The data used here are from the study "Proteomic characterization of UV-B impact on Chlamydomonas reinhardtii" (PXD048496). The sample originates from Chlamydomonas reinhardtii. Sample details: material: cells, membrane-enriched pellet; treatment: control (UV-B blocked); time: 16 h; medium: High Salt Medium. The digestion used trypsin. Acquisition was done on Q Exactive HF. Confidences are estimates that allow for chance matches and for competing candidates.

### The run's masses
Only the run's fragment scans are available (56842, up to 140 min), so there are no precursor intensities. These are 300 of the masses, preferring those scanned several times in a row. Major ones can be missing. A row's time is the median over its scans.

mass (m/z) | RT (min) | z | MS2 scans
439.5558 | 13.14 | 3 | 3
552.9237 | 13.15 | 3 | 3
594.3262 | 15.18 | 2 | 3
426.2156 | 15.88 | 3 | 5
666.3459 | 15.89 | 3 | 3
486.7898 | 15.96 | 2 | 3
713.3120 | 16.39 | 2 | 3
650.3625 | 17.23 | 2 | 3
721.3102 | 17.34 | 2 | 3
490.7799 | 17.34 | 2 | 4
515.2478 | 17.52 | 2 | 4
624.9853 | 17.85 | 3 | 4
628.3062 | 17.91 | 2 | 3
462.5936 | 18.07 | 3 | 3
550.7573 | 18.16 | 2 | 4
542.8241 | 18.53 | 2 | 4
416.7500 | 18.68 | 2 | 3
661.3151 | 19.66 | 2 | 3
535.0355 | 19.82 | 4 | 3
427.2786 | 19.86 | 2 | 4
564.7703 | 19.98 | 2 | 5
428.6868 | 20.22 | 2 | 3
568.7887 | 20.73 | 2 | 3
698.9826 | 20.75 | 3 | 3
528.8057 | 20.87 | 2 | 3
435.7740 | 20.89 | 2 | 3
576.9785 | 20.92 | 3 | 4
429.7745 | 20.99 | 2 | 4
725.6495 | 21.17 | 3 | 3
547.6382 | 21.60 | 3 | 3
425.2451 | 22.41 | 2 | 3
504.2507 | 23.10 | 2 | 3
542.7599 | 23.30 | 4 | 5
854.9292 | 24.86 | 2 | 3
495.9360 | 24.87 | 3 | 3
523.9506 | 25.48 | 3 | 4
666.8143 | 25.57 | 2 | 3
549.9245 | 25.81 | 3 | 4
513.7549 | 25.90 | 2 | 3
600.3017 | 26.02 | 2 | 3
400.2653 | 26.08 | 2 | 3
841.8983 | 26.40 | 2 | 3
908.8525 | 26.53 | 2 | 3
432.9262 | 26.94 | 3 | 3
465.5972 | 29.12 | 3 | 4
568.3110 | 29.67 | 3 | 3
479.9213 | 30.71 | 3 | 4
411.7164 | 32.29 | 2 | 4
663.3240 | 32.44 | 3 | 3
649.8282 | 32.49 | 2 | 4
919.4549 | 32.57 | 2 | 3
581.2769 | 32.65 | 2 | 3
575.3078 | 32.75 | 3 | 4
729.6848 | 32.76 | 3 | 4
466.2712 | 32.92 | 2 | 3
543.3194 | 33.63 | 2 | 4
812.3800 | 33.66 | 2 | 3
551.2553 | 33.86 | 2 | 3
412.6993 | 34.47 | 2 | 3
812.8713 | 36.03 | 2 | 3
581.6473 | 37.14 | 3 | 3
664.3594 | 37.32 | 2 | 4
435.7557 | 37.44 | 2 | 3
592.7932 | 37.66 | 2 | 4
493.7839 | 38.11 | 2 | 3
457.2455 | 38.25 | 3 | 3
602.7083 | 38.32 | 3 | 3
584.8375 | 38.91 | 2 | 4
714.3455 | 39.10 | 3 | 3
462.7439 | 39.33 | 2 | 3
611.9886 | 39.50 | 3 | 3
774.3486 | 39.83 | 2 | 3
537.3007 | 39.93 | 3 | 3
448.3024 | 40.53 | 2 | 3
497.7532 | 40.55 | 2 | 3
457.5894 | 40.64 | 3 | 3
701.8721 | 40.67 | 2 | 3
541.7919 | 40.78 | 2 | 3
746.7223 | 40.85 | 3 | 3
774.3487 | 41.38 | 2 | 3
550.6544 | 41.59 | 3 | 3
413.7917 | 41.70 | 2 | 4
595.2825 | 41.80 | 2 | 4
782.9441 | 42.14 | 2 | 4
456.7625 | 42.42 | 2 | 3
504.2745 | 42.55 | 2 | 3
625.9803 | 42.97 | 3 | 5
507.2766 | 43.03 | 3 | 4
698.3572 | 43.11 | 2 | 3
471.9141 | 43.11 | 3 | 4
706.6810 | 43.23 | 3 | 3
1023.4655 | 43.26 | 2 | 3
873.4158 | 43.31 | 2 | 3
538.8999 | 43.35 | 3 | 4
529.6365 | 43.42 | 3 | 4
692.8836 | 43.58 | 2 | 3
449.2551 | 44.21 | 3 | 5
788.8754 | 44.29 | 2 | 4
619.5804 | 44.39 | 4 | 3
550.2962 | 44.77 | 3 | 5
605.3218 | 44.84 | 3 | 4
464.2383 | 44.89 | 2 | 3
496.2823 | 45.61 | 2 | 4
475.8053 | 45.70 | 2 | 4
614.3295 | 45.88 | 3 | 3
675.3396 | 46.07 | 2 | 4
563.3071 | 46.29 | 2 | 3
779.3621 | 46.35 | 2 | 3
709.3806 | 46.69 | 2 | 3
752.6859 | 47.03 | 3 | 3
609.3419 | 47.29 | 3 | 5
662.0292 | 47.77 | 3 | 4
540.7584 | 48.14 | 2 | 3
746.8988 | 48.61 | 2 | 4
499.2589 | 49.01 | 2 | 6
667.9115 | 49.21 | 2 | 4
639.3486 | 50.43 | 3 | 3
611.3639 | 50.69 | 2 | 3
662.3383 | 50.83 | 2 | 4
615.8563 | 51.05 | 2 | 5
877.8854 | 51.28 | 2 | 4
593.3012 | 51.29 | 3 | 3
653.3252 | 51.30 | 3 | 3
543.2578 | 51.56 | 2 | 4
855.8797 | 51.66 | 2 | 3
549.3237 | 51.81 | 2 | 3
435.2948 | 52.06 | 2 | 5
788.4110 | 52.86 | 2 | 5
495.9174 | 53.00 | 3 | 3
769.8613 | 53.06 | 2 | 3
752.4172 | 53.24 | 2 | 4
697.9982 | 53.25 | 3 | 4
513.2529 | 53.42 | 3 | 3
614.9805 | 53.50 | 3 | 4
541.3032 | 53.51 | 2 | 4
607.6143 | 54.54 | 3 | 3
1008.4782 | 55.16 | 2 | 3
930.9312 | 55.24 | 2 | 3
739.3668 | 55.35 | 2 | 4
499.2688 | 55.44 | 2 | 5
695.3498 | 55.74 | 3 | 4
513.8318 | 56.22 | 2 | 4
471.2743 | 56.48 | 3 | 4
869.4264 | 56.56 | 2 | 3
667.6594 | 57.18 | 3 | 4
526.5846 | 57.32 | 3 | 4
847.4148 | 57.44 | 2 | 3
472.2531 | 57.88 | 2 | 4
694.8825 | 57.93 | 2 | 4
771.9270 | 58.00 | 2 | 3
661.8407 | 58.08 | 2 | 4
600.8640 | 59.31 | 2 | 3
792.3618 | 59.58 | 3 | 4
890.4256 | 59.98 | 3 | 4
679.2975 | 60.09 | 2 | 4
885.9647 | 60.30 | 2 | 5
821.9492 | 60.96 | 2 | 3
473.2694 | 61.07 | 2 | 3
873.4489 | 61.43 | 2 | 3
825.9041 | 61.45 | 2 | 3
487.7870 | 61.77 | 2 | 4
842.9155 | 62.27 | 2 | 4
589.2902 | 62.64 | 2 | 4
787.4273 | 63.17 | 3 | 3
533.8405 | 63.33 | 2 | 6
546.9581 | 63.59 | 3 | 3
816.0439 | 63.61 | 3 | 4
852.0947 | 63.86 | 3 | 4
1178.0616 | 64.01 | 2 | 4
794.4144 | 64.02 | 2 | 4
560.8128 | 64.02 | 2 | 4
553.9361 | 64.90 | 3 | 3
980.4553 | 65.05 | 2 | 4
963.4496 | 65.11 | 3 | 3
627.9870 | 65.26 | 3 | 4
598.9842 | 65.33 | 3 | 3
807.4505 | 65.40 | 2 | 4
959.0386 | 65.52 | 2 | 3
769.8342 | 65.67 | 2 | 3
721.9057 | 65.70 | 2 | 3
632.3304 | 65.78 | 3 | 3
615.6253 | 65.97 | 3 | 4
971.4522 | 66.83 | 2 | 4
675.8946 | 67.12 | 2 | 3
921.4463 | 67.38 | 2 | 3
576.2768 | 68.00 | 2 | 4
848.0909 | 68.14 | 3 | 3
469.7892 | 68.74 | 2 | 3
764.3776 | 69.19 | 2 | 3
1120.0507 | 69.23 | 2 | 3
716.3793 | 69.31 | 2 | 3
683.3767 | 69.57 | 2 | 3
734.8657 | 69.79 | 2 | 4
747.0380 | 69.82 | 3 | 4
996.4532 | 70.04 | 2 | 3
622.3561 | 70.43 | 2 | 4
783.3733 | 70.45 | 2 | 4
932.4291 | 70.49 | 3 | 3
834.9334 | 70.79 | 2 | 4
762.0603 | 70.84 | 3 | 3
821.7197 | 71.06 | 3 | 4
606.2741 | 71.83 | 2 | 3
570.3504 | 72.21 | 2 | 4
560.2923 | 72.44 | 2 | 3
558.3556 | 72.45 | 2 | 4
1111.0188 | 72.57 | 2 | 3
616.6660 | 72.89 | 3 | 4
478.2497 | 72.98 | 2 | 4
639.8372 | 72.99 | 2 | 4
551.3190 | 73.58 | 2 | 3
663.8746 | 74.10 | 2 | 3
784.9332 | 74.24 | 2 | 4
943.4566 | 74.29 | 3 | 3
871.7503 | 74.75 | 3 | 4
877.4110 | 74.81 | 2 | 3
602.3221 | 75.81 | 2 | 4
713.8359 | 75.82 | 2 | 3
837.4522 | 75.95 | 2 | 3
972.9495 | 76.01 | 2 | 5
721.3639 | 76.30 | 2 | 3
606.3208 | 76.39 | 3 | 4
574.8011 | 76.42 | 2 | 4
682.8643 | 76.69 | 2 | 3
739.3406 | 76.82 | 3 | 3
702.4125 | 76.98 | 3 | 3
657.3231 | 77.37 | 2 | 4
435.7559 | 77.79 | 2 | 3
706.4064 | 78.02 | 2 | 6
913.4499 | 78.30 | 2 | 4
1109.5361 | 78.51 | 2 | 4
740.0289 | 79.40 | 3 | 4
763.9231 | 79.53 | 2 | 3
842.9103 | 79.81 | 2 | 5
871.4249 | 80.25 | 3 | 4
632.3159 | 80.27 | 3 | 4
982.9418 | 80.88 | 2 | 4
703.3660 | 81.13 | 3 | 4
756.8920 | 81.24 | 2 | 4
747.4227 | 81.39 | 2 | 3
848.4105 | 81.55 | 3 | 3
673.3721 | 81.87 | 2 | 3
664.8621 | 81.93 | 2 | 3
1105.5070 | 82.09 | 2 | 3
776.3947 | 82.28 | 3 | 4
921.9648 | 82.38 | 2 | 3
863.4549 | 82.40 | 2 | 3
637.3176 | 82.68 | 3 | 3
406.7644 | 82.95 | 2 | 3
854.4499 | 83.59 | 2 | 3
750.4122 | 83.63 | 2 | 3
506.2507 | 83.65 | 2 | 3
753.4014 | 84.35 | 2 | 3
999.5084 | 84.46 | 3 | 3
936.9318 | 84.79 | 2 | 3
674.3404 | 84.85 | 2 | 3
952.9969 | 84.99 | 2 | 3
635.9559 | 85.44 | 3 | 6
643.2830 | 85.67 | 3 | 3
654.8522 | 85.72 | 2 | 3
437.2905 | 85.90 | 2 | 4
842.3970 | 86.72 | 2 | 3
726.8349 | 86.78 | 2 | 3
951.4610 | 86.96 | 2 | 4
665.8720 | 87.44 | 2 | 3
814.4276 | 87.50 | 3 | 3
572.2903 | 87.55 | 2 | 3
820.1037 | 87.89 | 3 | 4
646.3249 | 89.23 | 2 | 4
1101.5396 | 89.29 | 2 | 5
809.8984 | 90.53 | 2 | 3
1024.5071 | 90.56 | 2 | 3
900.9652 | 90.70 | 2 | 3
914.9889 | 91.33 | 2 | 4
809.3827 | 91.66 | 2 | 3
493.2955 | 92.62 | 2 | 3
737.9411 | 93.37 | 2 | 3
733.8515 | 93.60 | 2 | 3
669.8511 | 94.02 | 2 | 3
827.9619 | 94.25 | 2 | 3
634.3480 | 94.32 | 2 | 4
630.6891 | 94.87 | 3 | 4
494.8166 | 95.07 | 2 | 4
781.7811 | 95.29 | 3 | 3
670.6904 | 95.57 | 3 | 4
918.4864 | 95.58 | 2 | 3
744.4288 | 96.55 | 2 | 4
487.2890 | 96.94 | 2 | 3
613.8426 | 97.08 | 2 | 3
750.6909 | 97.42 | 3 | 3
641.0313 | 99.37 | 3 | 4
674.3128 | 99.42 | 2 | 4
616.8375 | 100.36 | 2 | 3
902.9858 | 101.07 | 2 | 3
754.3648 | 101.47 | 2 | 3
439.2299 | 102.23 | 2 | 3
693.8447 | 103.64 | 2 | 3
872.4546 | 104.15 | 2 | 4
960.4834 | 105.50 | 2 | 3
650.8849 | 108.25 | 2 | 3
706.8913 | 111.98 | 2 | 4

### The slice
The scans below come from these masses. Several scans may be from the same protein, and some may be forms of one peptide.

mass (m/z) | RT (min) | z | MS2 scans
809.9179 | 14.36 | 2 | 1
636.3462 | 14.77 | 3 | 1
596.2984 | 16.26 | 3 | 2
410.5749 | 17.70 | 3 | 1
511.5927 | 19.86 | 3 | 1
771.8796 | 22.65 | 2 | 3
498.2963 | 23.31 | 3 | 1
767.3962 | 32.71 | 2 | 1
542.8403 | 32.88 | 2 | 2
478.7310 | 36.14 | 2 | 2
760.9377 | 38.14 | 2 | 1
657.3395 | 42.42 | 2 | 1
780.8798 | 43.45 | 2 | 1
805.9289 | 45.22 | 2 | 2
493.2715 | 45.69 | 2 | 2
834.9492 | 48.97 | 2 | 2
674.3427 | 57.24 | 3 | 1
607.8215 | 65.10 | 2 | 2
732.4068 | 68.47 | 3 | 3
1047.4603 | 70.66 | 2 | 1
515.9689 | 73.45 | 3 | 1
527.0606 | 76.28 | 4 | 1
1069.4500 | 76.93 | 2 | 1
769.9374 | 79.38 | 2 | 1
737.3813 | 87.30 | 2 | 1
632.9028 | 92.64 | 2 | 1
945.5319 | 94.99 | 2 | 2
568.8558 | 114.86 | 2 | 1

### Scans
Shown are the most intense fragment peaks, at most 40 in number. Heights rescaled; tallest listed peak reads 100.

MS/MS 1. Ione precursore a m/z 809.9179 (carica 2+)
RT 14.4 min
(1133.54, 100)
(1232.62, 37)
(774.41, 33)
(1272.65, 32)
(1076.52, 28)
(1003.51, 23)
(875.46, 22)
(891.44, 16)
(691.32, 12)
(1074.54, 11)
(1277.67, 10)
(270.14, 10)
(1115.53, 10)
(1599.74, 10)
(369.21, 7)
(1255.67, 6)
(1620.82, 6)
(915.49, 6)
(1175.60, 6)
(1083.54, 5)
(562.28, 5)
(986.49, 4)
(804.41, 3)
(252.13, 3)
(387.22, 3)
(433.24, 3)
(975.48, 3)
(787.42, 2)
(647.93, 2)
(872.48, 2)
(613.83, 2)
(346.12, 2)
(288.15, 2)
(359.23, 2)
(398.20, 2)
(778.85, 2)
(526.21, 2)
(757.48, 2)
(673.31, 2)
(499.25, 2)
Marked peaks: y(4) 433.24; y(5) 562.28; y(6) 691.32; y(7) 804.41; y(8) 891.44; y(10) 1076.52; y(11) 1133.54; y(12) 1232.62; b(3) 288.15; b(4) 387.22; y(6)-H2O 673.31; y(11)-H2O 1115.53; b(3)-H2O 270.14; b(4)-H2O 369.21; a(4) 359.23
Putative IDs:
1) VTSVVGGQSIEEQGTK (confidence 99%)
Protein: DEAD-box ATP-dependent RNA helicase 21 (CHLRE_13g592150v5, A0A2K3D159)

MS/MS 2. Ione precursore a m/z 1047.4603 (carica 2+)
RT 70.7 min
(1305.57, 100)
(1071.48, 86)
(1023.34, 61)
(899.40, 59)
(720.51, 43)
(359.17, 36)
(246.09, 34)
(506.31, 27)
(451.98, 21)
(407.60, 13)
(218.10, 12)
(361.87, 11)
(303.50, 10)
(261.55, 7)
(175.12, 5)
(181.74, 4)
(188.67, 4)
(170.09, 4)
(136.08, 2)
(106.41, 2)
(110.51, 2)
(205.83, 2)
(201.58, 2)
Marked peaks: y(1) 175.12; y(4) 506.31; y(9) 1071.48; y(11) 1305.57; b(2) 246.09; b(3) 359.17; a(2) 218.10; Imm-Y 136.08
Putative IDs:
1) NMLVESDYAGDDYDLFAR (confidence 90%)
Protein: Large ribosomal subunit protein uL4 C-terminal domain-containing protein (CHLRE_09g397697v5, A8J0I0)

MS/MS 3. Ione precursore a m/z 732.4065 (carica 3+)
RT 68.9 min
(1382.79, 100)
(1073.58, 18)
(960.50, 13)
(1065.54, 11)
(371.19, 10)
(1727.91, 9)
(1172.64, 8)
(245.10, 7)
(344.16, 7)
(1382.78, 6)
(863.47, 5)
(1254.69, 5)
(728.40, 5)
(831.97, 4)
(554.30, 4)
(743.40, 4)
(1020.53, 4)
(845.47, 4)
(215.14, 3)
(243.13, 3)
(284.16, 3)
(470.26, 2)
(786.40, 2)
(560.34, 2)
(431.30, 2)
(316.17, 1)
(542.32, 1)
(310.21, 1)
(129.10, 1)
Marked peaks: y(4) 431.30; y(5) 560.34; y(8) 845.47; y(9) 960.50; y(10) 1073.58; y(11) 1172.64; y(13) 1382.79; y(16)++ 863.47; b(2) 243.13; b(3) 371.19; b(4) 470.26; y(1)-H2O 129.10; a(2) 215.14; int. PM(+15.99) 245.10; int. VPL 310.21; int. VPM(+15.99) 344.16; int. PM(+15.99)VPL 554.30
Putative IDs:
1) IEQVPM(+15.99)VPLVLDDAVEGVKK (confidence 99%)
Protein: Large ribosomal subunit protein uL4 C-terminal domain-containing protein (CHLRE_09g397697v5, A8J0I0)

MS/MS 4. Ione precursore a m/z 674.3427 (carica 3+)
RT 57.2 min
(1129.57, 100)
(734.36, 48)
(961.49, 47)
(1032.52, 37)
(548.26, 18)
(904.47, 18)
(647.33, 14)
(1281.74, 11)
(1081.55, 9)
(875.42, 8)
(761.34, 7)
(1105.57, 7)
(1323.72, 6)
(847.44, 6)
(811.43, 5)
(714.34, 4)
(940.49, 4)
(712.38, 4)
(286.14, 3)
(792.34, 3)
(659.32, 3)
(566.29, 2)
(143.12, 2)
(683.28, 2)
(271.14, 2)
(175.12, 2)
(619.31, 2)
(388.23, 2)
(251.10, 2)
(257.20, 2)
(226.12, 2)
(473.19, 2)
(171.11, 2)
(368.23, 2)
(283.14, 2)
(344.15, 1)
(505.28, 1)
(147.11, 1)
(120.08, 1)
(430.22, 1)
Marked peaks: y(1) 175.12; y(3) 388.23; y(4) 548.26; y(5) 647.33; y(6) 734.36; y(7) 847.44; y(8) 904.47; y(9) 961.49; y(10) 1032.52; y(11) 1129.57; b(2) 171.11; b(3) 286.14; b(8)-H2O 761.34; a(2) 143.12; int. PAG 226.12; int. YS 251.10; int. PAGG 283.14
Putative IDs:
1) GLDYSAATLPAGGLSVC(+57.02)VNR (confidence 99%)
Protein: Pherophorin-C3 protein (CHLRE_06g278162v5, Q3HTK4)

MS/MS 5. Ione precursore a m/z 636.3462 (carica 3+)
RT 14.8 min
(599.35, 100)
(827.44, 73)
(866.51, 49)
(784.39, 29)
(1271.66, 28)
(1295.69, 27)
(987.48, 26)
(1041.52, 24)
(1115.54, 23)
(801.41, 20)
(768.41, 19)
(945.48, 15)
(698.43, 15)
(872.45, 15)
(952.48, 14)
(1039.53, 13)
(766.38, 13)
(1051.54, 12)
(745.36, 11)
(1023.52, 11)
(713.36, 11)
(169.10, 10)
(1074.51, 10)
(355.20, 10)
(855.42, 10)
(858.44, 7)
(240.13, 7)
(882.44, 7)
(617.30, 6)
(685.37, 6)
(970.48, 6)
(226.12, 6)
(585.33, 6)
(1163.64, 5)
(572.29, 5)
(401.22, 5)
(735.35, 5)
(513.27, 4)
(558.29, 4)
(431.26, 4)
Marked peaks: y(4) 431.26; y(6) 599.35; y(7) 698.43; y(9) 866.51; y(14) 1295.69; b(4) 355.20; b(10) 970.48; b(11) 1041.52; y(16)-NH3++ 768.41; b(2)-H2O 169.10; b(3)-H2O 240.13; b(10)-H2O 952.48; b(11)-H2O 1023.52; b(19)-NH3++ 872.45; int. PAG 226.12
Putative IDs:
1) VSAPEKPSSSAPAVPAGLNK (confidence 90%)
Protein: dihydroxy-acid dehydratase (CHLRE_03g206600v5, A8IX80)

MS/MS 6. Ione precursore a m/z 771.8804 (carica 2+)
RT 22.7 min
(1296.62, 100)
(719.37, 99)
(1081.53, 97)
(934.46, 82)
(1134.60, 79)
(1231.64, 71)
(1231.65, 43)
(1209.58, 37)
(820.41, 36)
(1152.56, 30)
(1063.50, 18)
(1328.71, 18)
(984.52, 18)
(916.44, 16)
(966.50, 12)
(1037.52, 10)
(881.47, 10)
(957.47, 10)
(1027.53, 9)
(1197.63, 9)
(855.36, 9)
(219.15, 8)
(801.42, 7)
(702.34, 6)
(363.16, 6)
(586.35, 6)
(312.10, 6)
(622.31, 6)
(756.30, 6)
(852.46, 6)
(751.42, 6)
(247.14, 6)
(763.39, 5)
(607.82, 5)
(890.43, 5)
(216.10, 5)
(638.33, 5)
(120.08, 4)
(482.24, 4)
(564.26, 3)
Marked peaks: y(6) 622.31; y(7) 719.37; y(8) 820.41; y(9) 934.46; y(10) 1081.53; y(11) 1152.56; y(12) 1209.58; y(13) 1296.62; b(2) 247.14; y(7)-NH3 702.34; y(9)-H2O 916.44; a(2) 219.15; int. NT 216.10; int. FNT 363.16; Imm-F 120.08
Putative IDs:
1) VFSGAFNTPSSTTAR (confidence 99%)
Protein: Mitochondrial NADH:ubiquinone oxidoreductase 23 kDa subunit (CHLRE_14g617826v5, Q6QAY4)

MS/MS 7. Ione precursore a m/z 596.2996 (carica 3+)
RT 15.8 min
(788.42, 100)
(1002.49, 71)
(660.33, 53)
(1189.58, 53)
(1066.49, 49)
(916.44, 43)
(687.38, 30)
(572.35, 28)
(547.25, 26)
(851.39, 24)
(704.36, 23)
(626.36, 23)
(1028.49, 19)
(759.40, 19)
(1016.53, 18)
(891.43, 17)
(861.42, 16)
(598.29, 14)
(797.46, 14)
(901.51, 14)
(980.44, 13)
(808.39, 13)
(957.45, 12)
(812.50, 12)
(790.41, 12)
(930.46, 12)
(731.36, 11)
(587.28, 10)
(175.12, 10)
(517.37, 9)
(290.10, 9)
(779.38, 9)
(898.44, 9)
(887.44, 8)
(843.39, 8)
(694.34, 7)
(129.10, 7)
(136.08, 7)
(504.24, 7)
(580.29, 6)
Marked peaks: y(1) 175.12; y(4) 547.25; y(5) 660.33; y(6) 759.40; y(8) 887.44; b(9) 957.45; b(10) 1028.49
Putative IDs:
1) STLKPDEEGAVLEENR (confidence 90%)
Protein: DEAD-box ATP-dependent RNA helicase 21 (CHLRE_13g592150v5, A0A2K3D159)
Another precursor seems to contribute: VLEM(+15.99)SLEEAR, 2+, precursor 596.80. Ions: y(4) 504.24; y(6) 704.36; y(7) 851.39; y(8) 980.44

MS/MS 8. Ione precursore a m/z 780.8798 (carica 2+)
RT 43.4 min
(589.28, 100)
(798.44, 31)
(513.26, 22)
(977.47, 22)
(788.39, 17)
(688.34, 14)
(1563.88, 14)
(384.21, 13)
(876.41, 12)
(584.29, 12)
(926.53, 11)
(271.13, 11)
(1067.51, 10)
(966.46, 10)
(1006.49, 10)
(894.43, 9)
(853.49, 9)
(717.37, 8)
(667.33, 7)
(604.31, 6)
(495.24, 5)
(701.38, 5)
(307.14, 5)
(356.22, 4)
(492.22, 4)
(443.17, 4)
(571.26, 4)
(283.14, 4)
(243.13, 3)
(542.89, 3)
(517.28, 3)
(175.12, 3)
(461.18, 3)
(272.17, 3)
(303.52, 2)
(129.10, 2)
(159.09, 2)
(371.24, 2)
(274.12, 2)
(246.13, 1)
Marked peaks: y(2) 307.14; y(4) 492.22; y(5) 589.28; y(6) 688.34; y(8) 876.41; y(9) 977.47; b(2) 271.13; b(3) 384.21; b(4) 513.26; b(5) 584.29; y(1)-H2O 129.10; b(4)-H2O 495.24; b(6)-H2O 667.33; a(2) 243.13; a(3) 356.22; int. PGQ 283.14
Putative IDs:
1) (+27.99)-IELEATSTVPGQC(+57.02)K (confidence 90%)
Protein: Pherophorin-C3 protein (CHLRE_06g278162v5, Q3HTK4)

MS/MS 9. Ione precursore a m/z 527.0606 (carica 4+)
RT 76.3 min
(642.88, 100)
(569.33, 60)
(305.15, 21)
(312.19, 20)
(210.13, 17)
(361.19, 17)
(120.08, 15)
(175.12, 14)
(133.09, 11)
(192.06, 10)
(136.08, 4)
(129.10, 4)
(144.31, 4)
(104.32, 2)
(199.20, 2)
Marked peaks: y(1) 175.12; y(10)++ 569.33; y(11)++ 642.88; Imm-F 120.08
Putative IDs:
1) AAQVALPAVFTAPIRPDIVR (confidence 60%)
Protein: Large ribosomal subunit protein uL4 C-terminal domain-containing protein (CHLRE_09g397697v5, A8J0I0), if the peptide is right

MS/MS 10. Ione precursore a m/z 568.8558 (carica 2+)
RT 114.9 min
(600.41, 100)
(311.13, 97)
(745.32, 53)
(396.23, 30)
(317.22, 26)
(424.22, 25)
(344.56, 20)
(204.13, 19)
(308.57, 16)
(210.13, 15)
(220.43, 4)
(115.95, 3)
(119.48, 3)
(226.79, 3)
Marked peaks: y(2) 204.13; y(3) 317.22; y(6) 600.41; b(3) 311.13; b(4) 424.22; a(4) 396.23
Putative IDs:
1) (-17.03)-QAQLLLGIIGK (confidence 99%)
Protein: Mitochondrial NADH:ubiquinone oxidoreductase 23 kDa subunit (CHLRE_14g617826v5, Q6QAY4)

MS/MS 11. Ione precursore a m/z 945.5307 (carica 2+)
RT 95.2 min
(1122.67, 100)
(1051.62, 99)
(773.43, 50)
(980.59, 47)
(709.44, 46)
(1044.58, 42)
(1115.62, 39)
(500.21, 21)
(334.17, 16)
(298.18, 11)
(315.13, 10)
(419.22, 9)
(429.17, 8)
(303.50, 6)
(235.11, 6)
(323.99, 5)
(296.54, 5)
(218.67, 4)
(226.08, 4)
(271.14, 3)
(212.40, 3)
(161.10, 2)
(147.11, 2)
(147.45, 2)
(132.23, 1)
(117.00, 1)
Marked peaks: y(7) 773.43; y(10) 1044.58; y(11) 1115.62; b(2) 235.11; b(3) 334.17; y(7)-CH4SO 709.44; y(10)-CH4SO 980.59; y(11)-CH4SO 1051.62
Putative IDs:
1) YAVVSALAASALPALVM(+15.99)AR (confidence 90%)
Protein: Large ribosomal subunit protein uL4 C-terminal domain-containing protein (CHLRE_09g397697v5, A8J0I0)

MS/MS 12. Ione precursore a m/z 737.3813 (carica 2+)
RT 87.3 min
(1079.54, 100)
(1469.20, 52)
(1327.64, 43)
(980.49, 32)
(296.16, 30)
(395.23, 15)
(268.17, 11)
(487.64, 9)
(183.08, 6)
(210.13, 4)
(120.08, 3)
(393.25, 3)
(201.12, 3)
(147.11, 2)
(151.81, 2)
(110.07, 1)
Marked peaks: y(1) 147.11; y(10) 1079.54; b(2) 183.08; b(3) 296.16; b(4) 395.23; b(13) 1327.64; a(3) 268.17; int. IS 201.12; Imm-F 120.08
Putative IDs:
1) (+27.99)-GPLVVFANDEGISK (confidence 35%)
Protein: Large ribosomal subunit protein uL4 C-terminal domain-containing protein (CHLRE_09g397697v5, A8J0I0), if the peptide is right

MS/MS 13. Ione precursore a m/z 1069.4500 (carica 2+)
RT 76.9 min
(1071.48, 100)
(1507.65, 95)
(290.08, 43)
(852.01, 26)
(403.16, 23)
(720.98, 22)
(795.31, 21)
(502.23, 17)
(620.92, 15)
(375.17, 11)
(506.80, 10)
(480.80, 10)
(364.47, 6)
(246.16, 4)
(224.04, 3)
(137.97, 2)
Marked peaks: y(2) 246.16; y(9) 1071.48; y(13) 1507.65; b(2) 290.08; b(3) 403.16; b(4) 502.23; a(3) 375.17
Putative IDs:
1) (+27.99)-NM(+15.99)LVESDYAGDDYDLFAR (confidence 40%)
Protein: Large ribosomal subunit protein uL4 C-terminal domain-containing protein (CHLRE_09g397697v5, A8J0I0), if the peptide is right

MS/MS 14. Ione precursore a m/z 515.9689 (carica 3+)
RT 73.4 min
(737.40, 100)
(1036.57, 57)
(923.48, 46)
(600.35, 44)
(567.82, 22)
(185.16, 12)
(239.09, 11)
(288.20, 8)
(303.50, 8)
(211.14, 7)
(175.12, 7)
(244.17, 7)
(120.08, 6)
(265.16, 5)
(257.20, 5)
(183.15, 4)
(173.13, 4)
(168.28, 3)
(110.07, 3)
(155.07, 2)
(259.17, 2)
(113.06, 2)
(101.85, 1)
Marked peaks: y(1) 175.12; y(6) 600.35; y(7) 737.40; y(8) 923.48; y(9) 1036.57; a(2) 185.16; int. LP-CO 183.15; int. LP 211.14; Imm-H 110.07
Putative IDs:
1) LVSLPLWHALSPGR (confidence 90%)
Protein: Intron-binding protein aquarius (CHLRE_06g300750v5, A0A2K3DR41)

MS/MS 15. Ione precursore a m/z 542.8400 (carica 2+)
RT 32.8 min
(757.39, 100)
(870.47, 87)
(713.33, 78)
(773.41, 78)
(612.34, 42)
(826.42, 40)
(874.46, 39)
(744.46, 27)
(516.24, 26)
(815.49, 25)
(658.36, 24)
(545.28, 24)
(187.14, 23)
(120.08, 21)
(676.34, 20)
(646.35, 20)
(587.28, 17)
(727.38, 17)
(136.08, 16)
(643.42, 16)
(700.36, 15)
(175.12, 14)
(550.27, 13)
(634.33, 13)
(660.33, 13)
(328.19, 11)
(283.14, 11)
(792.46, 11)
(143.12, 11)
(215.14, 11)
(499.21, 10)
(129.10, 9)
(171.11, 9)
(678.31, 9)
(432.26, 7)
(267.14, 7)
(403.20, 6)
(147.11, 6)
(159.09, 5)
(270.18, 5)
Marked peaks: y(1) 147.11; y(6) 643.42; y(7) 744.46; y(8) 815.49; b(2) 171.11; b(3) 270.18; y(1)-H2O 129.10; a(2) 143.12
Putative IDs:
1) AVVATAQALLK (confidence 85%)
Protein: Aldehyde dehydrogenase domain-containing protein (CHLRE_01g033350v5, A0A2K3E6W5)
Another precursor seems to contribute: TLLGLAPEDR, 2+, precursor 542.81. Ions: y(1) 175.12; b(2) 215.14; y(4) 516.24; y(5) 587.28; y(6) 700.36; y(8) 870.47

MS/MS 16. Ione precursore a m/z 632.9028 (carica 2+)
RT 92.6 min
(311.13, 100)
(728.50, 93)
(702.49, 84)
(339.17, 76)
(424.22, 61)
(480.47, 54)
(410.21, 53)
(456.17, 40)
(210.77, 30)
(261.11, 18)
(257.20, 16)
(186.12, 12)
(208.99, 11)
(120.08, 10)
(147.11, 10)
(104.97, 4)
Compared with scan 10, this peptide measures about 128.09 Da heavier. The peaks in common include scan 10's b(3) and b(4). Moved by the same mass: scan 10's y(6) to 728.50 (y(7) here).
Marked peaks: y(1) 147.11; y(7) 728.50; b(3) 311.13; b(4) 424.22; y(2)-H2O 257.20
Putative IDs:
1) (-17.03)-QAQLLLGIIGKK (confidence 90%)
Protein: Mitochondrial NADH:ubiquinone oxidoreductase 23 kDa subunit (CHLRE_14g617826v5, Q6QAY4)

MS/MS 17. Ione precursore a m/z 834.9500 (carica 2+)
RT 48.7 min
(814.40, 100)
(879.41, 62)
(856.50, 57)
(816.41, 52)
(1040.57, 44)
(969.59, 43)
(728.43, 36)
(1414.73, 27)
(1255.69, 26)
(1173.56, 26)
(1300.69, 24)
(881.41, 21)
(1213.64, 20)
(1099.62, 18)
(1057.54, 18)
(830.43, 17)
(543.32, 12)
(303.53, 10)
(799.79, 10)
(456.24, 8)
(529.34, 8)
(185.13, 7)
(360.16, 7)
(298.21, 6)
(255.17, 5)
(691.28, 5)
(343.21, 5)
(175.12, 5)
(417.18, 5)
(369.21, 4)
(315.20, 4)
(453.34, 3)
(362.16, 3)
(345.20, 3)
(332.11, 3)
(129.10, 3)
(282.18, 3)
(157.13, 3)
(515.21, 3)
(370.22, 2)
Marked peaks: y(3) 315.20; y(7) 728.43; y(8) 856.50; y(9) 969.59; y(11) 1213.64; y(12) 1300.69; y(13) 1414.73; b(2) 255.17; b(3) 369.21; b(4) 456.24; y(1)-H2O 129.10; int. SDE 332.11
Putative IDs:
1) (+27.99)-LINSDEIQSAVRPAK (confidence 85%)
Protein: Large ribosomal subunit protein uL4 C-terminal domain-containing protein (CHLRE_09g397697v5, A8J0I0)

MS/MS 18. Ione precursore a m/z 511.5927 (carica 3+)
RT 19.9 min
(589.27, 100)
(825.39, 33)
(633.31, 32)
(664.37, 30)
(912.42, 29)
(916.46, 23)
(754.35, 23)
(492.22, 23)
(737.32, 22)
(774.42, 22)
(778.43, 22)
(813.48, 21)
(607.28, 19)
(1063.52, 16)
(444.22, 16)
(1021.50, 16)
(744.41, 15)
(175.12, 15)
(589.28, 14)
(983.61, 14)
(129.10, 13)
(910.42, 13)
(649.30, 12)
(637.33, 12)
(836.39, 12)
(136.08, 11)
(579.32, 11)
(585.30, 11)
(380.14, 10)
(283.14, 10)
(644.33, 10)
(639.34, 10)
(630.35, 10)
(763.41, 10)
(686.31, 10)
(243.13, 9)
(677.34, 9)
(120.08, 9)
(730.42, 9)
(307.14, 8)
Compared with scan 8, this peptide measures about 27.99 Da lighter. The peaks in common include that scan's y(2), y(4) and y(5). Shifted by that mass: that scan's b(2) to 243.13.
Marked peaks: y(2) 307.14; y(4) 492.22; y(5) 589.28; b(2) 243.13; y(1)-H2O 129.10; b(6)-H2O 639.34
Putative IDs:
1) IELEATSTVPGQC(+57.02)K (confidence 90%)
Protein: Pherophorin-C3 protein (CHLRE_06g278162v5, Q3HTK4)

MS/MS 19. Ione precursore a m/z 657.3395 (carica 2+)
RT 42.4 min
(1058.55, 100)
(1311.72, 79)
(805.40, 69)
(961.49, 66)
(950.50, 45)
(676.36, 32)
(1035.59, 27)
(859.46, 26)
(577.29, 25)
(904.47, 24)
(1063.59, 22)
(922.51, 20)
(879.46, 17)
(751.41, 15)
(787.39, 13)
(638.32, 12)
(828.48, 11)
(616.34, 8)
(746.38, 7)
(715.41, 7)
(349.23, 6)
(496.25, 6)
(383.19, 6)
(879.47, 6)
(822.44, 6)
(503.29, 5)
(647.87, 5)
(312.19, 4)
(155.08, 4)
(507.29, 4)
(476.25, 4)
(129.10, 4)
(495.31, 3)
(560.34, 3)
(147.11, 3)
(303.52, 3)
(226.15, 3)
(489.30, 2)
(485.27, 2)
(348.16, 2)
Marked peaks: y(4) 476.25; y(5) 577.29; y(6) 676.36; y(7) 805.40; y(8) 904.47; y(9) 961.49; y(10) 1058.55; y(7)-H2O 787.39; int. PG 155.08; int. PGVE 383.19
Putative IDs:
1) (+27.99)-NLPGVEVTSVDR (confidence 90%)
Protein: Large ribosomal subunit protein uL4 C-terminal domain-containing protein (CHLRE_09g397697v5, A8J0I0)

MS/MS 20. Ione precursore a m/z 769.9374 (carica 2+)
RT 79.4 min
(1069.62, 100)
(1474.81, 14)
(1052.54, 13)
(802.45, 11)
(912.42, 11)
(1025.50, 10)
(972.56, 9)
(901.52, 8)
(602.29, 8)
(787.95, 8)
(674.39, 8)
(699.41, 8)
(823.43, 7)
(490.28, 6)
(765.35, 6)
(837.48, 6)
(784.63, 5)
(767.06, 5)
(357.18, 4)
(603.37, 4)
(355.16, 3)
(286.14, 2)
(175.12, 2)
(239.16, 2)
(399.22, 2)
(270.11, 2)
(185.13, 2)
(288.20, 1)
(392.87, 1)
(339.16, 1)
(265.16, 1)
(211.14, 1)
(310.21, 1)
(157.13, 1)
Marked peaks: y(1) 175.12; y(4) 490.28; y(5) 603.37; y(6) 674.39; y(7) 802.45; y(8) 901.52; y(9) 972.56; y(10) 1069.62; b(2) 185.13; b(4) 357.18; b(4)-H2O 339.16; a(2) 157.13; int. LP 211.14; int. LGD 286.14; int. LGDL 399.22
Putative IDs:
1) ALGDLPAVQALPAFR (confidence 99%)
Protein: Intron-binding protein aquarius (CHLRE_06g300750v5, A0A2K3DR41)

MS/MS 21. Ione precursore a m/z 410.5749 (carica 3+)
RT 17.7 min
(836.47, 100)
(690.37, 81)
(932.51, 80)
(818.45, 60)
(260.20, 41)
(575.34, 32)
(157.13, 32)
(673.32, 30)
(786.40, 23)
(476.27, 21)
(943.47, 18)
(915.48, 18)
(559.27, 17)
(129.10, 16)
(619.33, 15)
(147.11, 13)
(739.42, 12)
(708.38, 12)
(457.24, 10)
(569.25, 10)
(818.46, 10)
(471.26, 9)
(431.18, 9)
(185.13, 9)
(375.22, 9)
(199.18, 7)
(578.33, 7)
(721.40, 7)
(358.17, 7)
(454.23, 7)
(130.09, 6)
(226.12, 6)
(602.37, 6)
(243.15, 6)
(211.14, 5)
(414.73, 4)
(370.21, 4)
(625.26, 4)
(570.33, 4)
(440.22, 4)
Marked peaks: y(1) 147.11; y(2) 260.20; y(3) 375.22; y(4) 476.27; y(5) 575.34; y(6) 690.37; y(7) 818.46; y(8) 932.51; b(2) 185.13; y(1)-H2O 129.10; y(1)-NH3 130.09; y(8)-NH3 915.48; a(2) 157.13; int. NK 243.15; int. NKD 358.17; int. DVTD 431.18; int. NKDV 457.24; int. INKD 471.26
Putative IDs:
1) ALINKDVTDLK (confidence 99%)
Protein: Pherophorin-C3 protein (CHLRE_06g278162v5, Q3HTK4)

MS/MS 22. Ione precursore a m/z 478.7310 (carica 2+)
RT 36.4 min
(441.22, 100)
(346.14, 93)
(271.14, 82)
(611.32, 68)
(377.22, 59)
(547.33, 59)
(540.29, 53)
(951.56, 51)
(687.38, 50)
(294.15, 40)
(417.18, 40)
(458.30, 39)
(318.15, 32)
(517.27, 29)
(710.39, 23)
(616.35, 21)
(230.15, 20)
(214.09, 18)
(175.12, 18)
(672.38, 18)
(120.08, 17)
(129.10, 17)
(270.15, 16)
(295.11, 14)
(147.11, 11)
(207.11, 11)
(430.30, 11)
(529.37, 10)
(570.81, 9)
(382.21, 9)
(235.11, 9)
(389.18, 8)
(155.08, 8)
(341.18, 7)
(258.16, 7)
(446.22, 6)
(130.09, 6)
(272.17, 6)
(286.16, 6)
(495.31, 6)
Marked peaks: y(1) 147.11; y(2) 294.15; y(3) 441.22; y(4) 540.29; y(5) 611.32; b(3) 346.14; b(4) 417.18; y(1)-H2O 129.10; y(1)-NH3 130.09; y(2)-CH4SO 230.15; y(3)-CH4SO 377.22; y(5)-CH4SO 547.33; y(6)-CH4SO 710.39; a(2) 155.08; a(3) 318.15; a(4) 389.18; int. AY-CO 207.11; int. AY 235.11; int. FM(+15.99) 295.11; Imm-F 120.08
Putative IDs:
1) (-17.03)-QAYAVFM(+15.99)K (confidence 99%)
Protein: Large ribosomal subunit protein uL4 C-terminal domain-containing protein (CHLRE_09g397697v5, A8J0I0)

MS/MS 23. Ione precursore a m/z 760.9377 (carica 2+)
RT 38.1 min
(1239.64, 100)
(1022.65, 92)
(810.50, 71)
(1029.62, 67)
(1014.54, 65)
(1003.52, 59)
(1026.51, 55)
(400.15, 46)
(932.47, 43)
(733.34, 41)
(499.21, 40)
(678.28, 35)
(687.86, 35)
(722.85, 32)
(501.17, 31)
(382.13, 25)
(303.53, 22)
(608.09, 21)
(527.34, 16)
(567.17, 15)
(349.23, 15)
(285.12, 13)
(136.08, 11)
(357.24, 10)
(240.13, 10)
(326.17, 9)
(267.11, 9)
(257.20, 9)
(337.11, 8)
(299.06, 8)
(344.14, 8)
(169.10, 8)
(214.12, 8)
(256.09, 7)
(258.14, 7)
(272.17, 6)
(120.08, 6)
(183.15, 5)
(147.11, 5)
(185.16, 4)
Marked peaks: y(1) 147.11; y(3) 357.24; y(7) 810.50; y(9) 1022.65; b(3) 285.12; b(4) 400.15; b(5) 499.21; b(3)-H2O 267.11; b(4)-H2O 382.13; int. PVE 326.17
Putative IDs:
1) (+27.99)-AGQDVVLPVEKPIK (confidence 30%)
Protein: dihydroxy-acid dehydratase (CHLRE_03g206600v5, A8IX80), if the peptide is right

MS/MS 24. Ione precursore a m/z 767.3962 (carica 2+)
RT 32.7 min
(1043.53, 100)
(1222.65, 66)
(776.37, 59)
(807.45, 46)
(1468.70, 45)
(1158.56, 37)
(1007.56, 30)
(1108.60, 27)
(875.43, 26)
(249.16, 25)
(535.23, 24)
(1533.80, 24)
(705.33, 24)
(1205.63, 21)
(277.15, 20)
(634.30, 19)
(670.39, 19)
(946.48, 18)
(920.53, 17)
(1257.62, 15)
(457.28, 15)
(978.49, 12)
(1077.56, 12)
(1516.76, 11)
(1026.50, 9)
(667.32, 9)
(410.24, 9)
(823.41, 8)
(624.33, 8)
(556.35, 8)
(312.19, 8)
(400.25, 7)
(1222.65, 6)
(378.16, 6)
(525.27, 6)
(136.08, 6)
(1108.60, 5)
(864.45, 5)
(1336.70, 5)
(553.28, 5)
Marked peaks: y(4) 535.23; y(5) 634.30; y(6) 705.33; y(7) 776.37; y(8) 875.43; y(9) 946.48; y(10) 1043.53; y(11) 1158.56; y(12) 1257.62; b(2) 277.15; y(10)-NH3 1026.50; a(2) 249.16; int. YVD 378.16; int. PAVAA 410.24; Imm-Y 136.08
Putative IDs:
1) LYVDPAVAAVC(+57.02)NNK (confidence 90%)
Protein: Pherophorin-C3 protein (CHLRE_06g278162v5, Q3HTK4)

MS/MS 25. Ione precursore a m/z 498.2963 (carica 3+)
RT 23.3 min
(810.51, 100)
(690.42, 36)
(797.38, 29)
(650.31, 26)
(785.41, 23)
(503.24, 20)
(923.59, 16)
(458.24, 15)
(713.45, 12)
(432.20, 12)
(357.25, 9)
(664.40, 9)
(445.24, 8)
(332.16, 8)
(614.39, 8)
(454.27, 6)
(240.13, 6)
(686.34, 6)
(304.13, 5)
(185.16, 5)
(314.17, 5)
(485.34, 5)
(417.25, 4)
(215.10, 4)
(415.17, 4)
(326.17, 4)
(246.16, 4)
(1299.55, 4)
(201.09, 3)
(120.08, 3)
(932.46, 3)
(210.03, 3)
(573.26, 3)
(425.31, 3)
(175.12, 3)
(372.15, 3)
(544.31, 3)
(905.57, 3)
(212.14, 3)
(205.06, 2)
Marked peaks: y(3) 357.25; y(4) 485.34; y(5) 614.39; y(6) 713.45; y(7) 810.51; y(8) 923.59; b(4) 372.15; int. DVV 314.17; int. PVE 326.17; int. PVEK 454.27
Putative IDs:
1) AGQDVVLPVEKPIK (confidence 99%)
Protein: dihydroxy-acid dehydratase (CHLRE_03g206600v5, A8IX80)

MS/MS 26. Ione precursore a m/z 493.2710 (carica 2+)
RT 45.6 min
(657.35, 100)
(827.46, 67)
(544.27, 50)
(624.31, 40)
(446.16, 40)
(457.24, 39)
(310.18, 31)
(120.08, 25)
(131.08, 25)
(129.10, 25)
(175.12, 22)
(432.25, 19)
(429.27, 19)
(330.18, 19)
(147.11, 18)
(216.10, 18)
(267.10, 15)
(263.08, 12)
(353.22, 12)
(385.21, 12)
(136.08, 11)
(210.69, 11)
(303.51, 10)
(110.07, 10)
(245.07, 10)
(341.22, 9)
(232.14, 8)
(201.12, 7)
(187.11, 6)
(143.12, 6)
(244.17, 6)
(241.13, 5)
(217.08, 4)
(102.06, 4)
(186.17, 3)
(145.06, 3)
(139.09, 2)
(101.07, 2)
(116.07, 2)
Marked peaks: y(1) 147.11; y(2) 310.18; y(3) 457.24; y(4) 544.27; y(5) 657.35; y(7) 827.46; b(3) 216.10; y(1)-H2O 129.10; a(2) 131.08; int. LS 201.12; Imm-F 120.08; Imm-Y 136.08
Putative IDs:
1) SAGILSFYK (confidence 99%)
Protein: Aldehyde dehydrogenase domain-containing protein (CHLRE_01g033350v5, A0A2K3E6W5)

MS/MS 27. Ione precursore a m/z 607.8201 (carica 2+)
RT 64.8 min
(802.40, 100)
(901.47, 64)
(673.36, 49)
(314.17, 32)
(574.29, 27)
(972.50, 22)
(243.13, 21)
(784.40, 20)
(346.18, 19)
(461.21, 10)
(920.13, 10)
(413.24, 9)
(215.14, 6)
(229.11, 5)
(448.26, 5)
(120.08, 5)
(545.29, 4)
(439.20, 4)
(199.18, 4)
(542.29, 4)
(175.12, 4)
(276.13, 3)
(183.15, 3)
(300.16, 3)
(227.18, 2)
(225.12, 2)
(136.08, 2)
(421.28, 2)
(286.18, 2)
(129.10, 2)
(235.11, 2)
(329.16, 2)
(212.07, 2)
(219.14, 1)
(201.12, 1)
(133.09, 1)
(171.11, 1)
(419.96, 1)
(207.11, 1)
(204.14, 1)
Marked peaks: y(1) 175.12; y(3) 346.18; y(4) 461.21; y(5) 574.29; y(6) 673.36; y(7) 802.40; y(8) 901.47; b(2) 243.13; b(3) 314.17; b(4) 413.24; b(5) 542.29; y(3)-NH3 329.16; y(7)-H2O 784.40; b(2)-H2O 225.12; a(2) 215.14; a(3) 286.18; int. AV 171.11; int. AVE 300.16
Putative IDs:
1) (+27.99)-TIAVEVLDNGR (confidence 85%)
Protein: Pherophorin-C3 protein (CHLRE_06g278162v5, Q3HTK4)

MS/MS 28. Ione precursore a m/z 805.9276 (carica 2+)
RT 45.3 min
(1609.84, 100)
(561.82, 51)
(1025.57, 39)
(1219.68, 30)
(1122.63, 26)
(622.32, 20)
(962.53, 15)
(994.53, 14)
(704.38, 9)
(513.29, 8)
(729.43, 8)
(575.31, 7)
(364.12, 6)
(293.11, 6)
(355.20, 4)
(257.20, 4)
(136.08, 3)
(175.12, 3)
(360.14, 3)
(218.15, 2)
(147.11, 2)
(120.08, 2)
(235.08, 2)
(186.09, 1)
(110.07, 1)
Marked peaks: y(1) 147.11; y(2) 218.15; y(8) 729.43; y(12) 1025.57; y(12)++ 513.29; y(13) 1122.63; y(13)++ 561.82; y(14) 1219.68; b(2) 293.11; int. AN 186.09; Imm-Y 136.08
Putative IDs:
1) YEVPPPGAAAAALANAK (confidence 90%)
Protein: Intron-binding protein aquarius (CHLRE_06g300750v5, A0A2K3DR41)

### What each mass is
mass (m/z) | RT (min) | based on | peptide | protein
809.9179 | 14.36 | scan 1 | VTSVVGGQSIEEQGTK | DEAD-box ATP-dependent RNA helicase 21 (A0A2K3D159)
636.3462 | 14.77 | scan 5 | VSAPEKPSSSAPAVPAGLNK | dihydroxy-acid dehydratase (A8IX80)
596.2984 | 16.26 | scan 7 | STLKPDEEGAVLEENR | DEAD-box ATP-dependent RNA helicase 21 (A0A2K3D159)
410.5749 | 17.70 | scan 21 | ALINKDVTDLK | Pherophorin-C3 protein (Q3HTK4)
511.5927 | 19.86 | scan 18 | IELEATSTVPGQC(+57.02)K | Pherophorin-C3 protein (Q3HTK4)
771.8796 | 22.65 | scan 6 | VFSGAFNTPSSTTAR | Mitochondrial NADH:ubiquinone oxidoreductase 23 kDa subunit (Q6QAY4)
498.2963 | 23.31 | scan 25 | AGQDVVLPVEKPIK | dihydroxy-acid dehydratase (A8IX80)
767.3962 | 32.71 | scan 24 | LYVDPAVAAVC(+57.02)NNK | Pherophorin-C3 protein (Q3HTK4)
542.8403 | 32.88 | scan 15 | AVVATAQALLK | Aldehyde dehydrogenase domain-containing protein (A0A2K3E6W5)
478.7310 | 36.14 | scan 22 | (-17.03)-QAYAVFM(+15.99)K | Large ribosomal subunit protein uL4 C-terminal domain-containing protein (A8J0I0)
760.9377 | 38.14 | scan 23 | (+27.99)-AGQDVVLPVEKPIK (only a guess) | dihydroxy-acid dehydratase (A8IX80), if the peptide is right
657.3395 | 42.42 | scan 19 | (+27.99)-NLPGVEVTSVDR | Large ribosomal subunit protein uL4 C-terminal domain-containing protein (A8J0I0)
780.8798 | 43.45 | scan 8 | (+27.99)-IELEATSTVPGQC(+57.02)K | Pherophorin-C3 protein (Q3HTK4)
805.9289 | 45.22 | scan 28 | YEVPPPGAAAAALANAK | Intron-binding protein aquarius (A0A2K3DR41)
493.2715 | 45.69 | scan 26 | SAGILSFYK | Aldehyde dehydrogenase domain-containing protein (A0A2K3E6W5)
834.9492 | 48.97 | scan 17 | (+27.99)-LINSDEIQSAVRPAK | Large ribosomal subunit protein uL4 C-terminal domain-containing protein (A8J0I0)
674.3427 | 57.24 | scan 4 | GLDYSAATLPAGGLSVC(+57.02)VNR | Pherophorin-C3 protein (Q3HTK4)
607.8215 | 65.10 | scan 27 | (+27.99)-TIAVEVLDNGR | Pherophorin-C3 protein (Q3HTK4)
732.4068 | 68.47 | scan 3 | IEQVPM(+15.99)VPLVLDDAVEGVKK | Large ribosomal subunit protein uL4 C-terminal domain-containing protein (A8J0I0)
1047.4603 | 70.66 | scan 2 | NMLVESDYAGDDYDLFAR | Large ribosomal subunit protein uL4 C-terminal domain-containing protein (A8J0I0)
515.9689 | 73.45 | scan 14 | LVSLPLWHALSPGR | Intron-binding protein aquarius (A0A2K3DR41)
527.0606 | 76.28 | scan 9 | AAQVALPAVFTAPIRPDIVR (uncertain) | Large ribosomal subunit protein uL4 C-terminal domain-containing protein (A8J0I0), if the peptide is right
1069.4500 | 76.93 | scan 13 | (+27.99)-NM(+15.99)LVESDYAGDDYDLFAR (only a guess) | Large ribosomal subunit protein uL4 C-terminal domain-containing protein (A8J0I0), if the peptide is right
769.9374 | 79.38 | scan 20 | ALGDLPAVQALPAFR | Intron-binding protein aquarius (A0A2K3DR41)
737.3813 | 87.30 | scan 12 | (+27.99)-GPLVVFANDEGISK (only a guess) | Large ribosomal subunit protein uL4 C-terminal domain-containing protein (A8J0I0), if the peptide is right
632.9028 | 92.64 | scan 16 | (-17.03)-QAQLLLGIIGKK | Mitochondrial NADH:ubiquinone oxidoreductase 23 kDa subunit (Q6QAY4)
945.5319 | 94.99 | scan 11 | YAVVSALAASALPALVM(+15.99)AR | Large ribosomal subunit protein uL4 C-terminal domain-containing protein (A8J0I0)
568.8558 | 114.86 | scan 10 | (-17.03)-QAQLLLGIIGK | Mitochondrial NADH:ubiquinone oxidoreductase 23 kDa subunit (Q6QAY4)

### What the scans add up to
- Scans 1 and 7: 2 peptides of DEAD-box ATP-dependent RNA helicase 21 (CHLRE_13g592150v5, A0A2K3D159). These scans cover residues 595-610 and 669-684 of its 907 residues.
- Scans 2, 3, 11, 17, 19 and 22: 6 peptides of Large ribosomal subunit protein uL4 C-terminal domain-containing protein (CHLRE_09g397697v5, A8J0I0). These scans cover residues 50-57, 122-140, 144-163, 223-234, 292-306 and 382-399 of its 410 residues. Scans 9, 12 and 13 may belong here too.
- Scans 4, 8, 18, 21, 24 and 27: 5 peptides of Pherophorin-C3 protein (CHLRE_06g278162v5, Q3HTK4). These scans cover residues 116-137, 145-164, 317-330 and 341-354 of its 443 residues.
- Scans 5 and 25: 2 peptides of dihydroxy-acid dehydratase (CHLRE_03g206600v5, A8IX80). These scans cover residues 30-49 and 407-420 of its 604 residues. Scan 23 may belong here too.
- Scans 6, 10 and 16: 3 peptides of Mitochondrial NADH:ubiquinone oxidoreductase 23 kDa subunit (CHLRE_14g617826v5, Q6QAY4). These scans cover residues 2-16 and 89-100 of its 219 residues.
- Scans 14, 20 and 28: 3 peptides of Intron-binding protein aquarius (CHLRE_06g300750v5, A0A2K3DR41). These scans cover residues 273-286, 416-432 and 1555-1569 of its 1844 residues.
- Scans 15 and 26: 2 peptides of Aldehyde dehydrogenase domain-containing protein (CHLRE_01g033350v5, A0A2K3E6W5). These scans cover residues 2-12 and 193-201 of its 629 residues.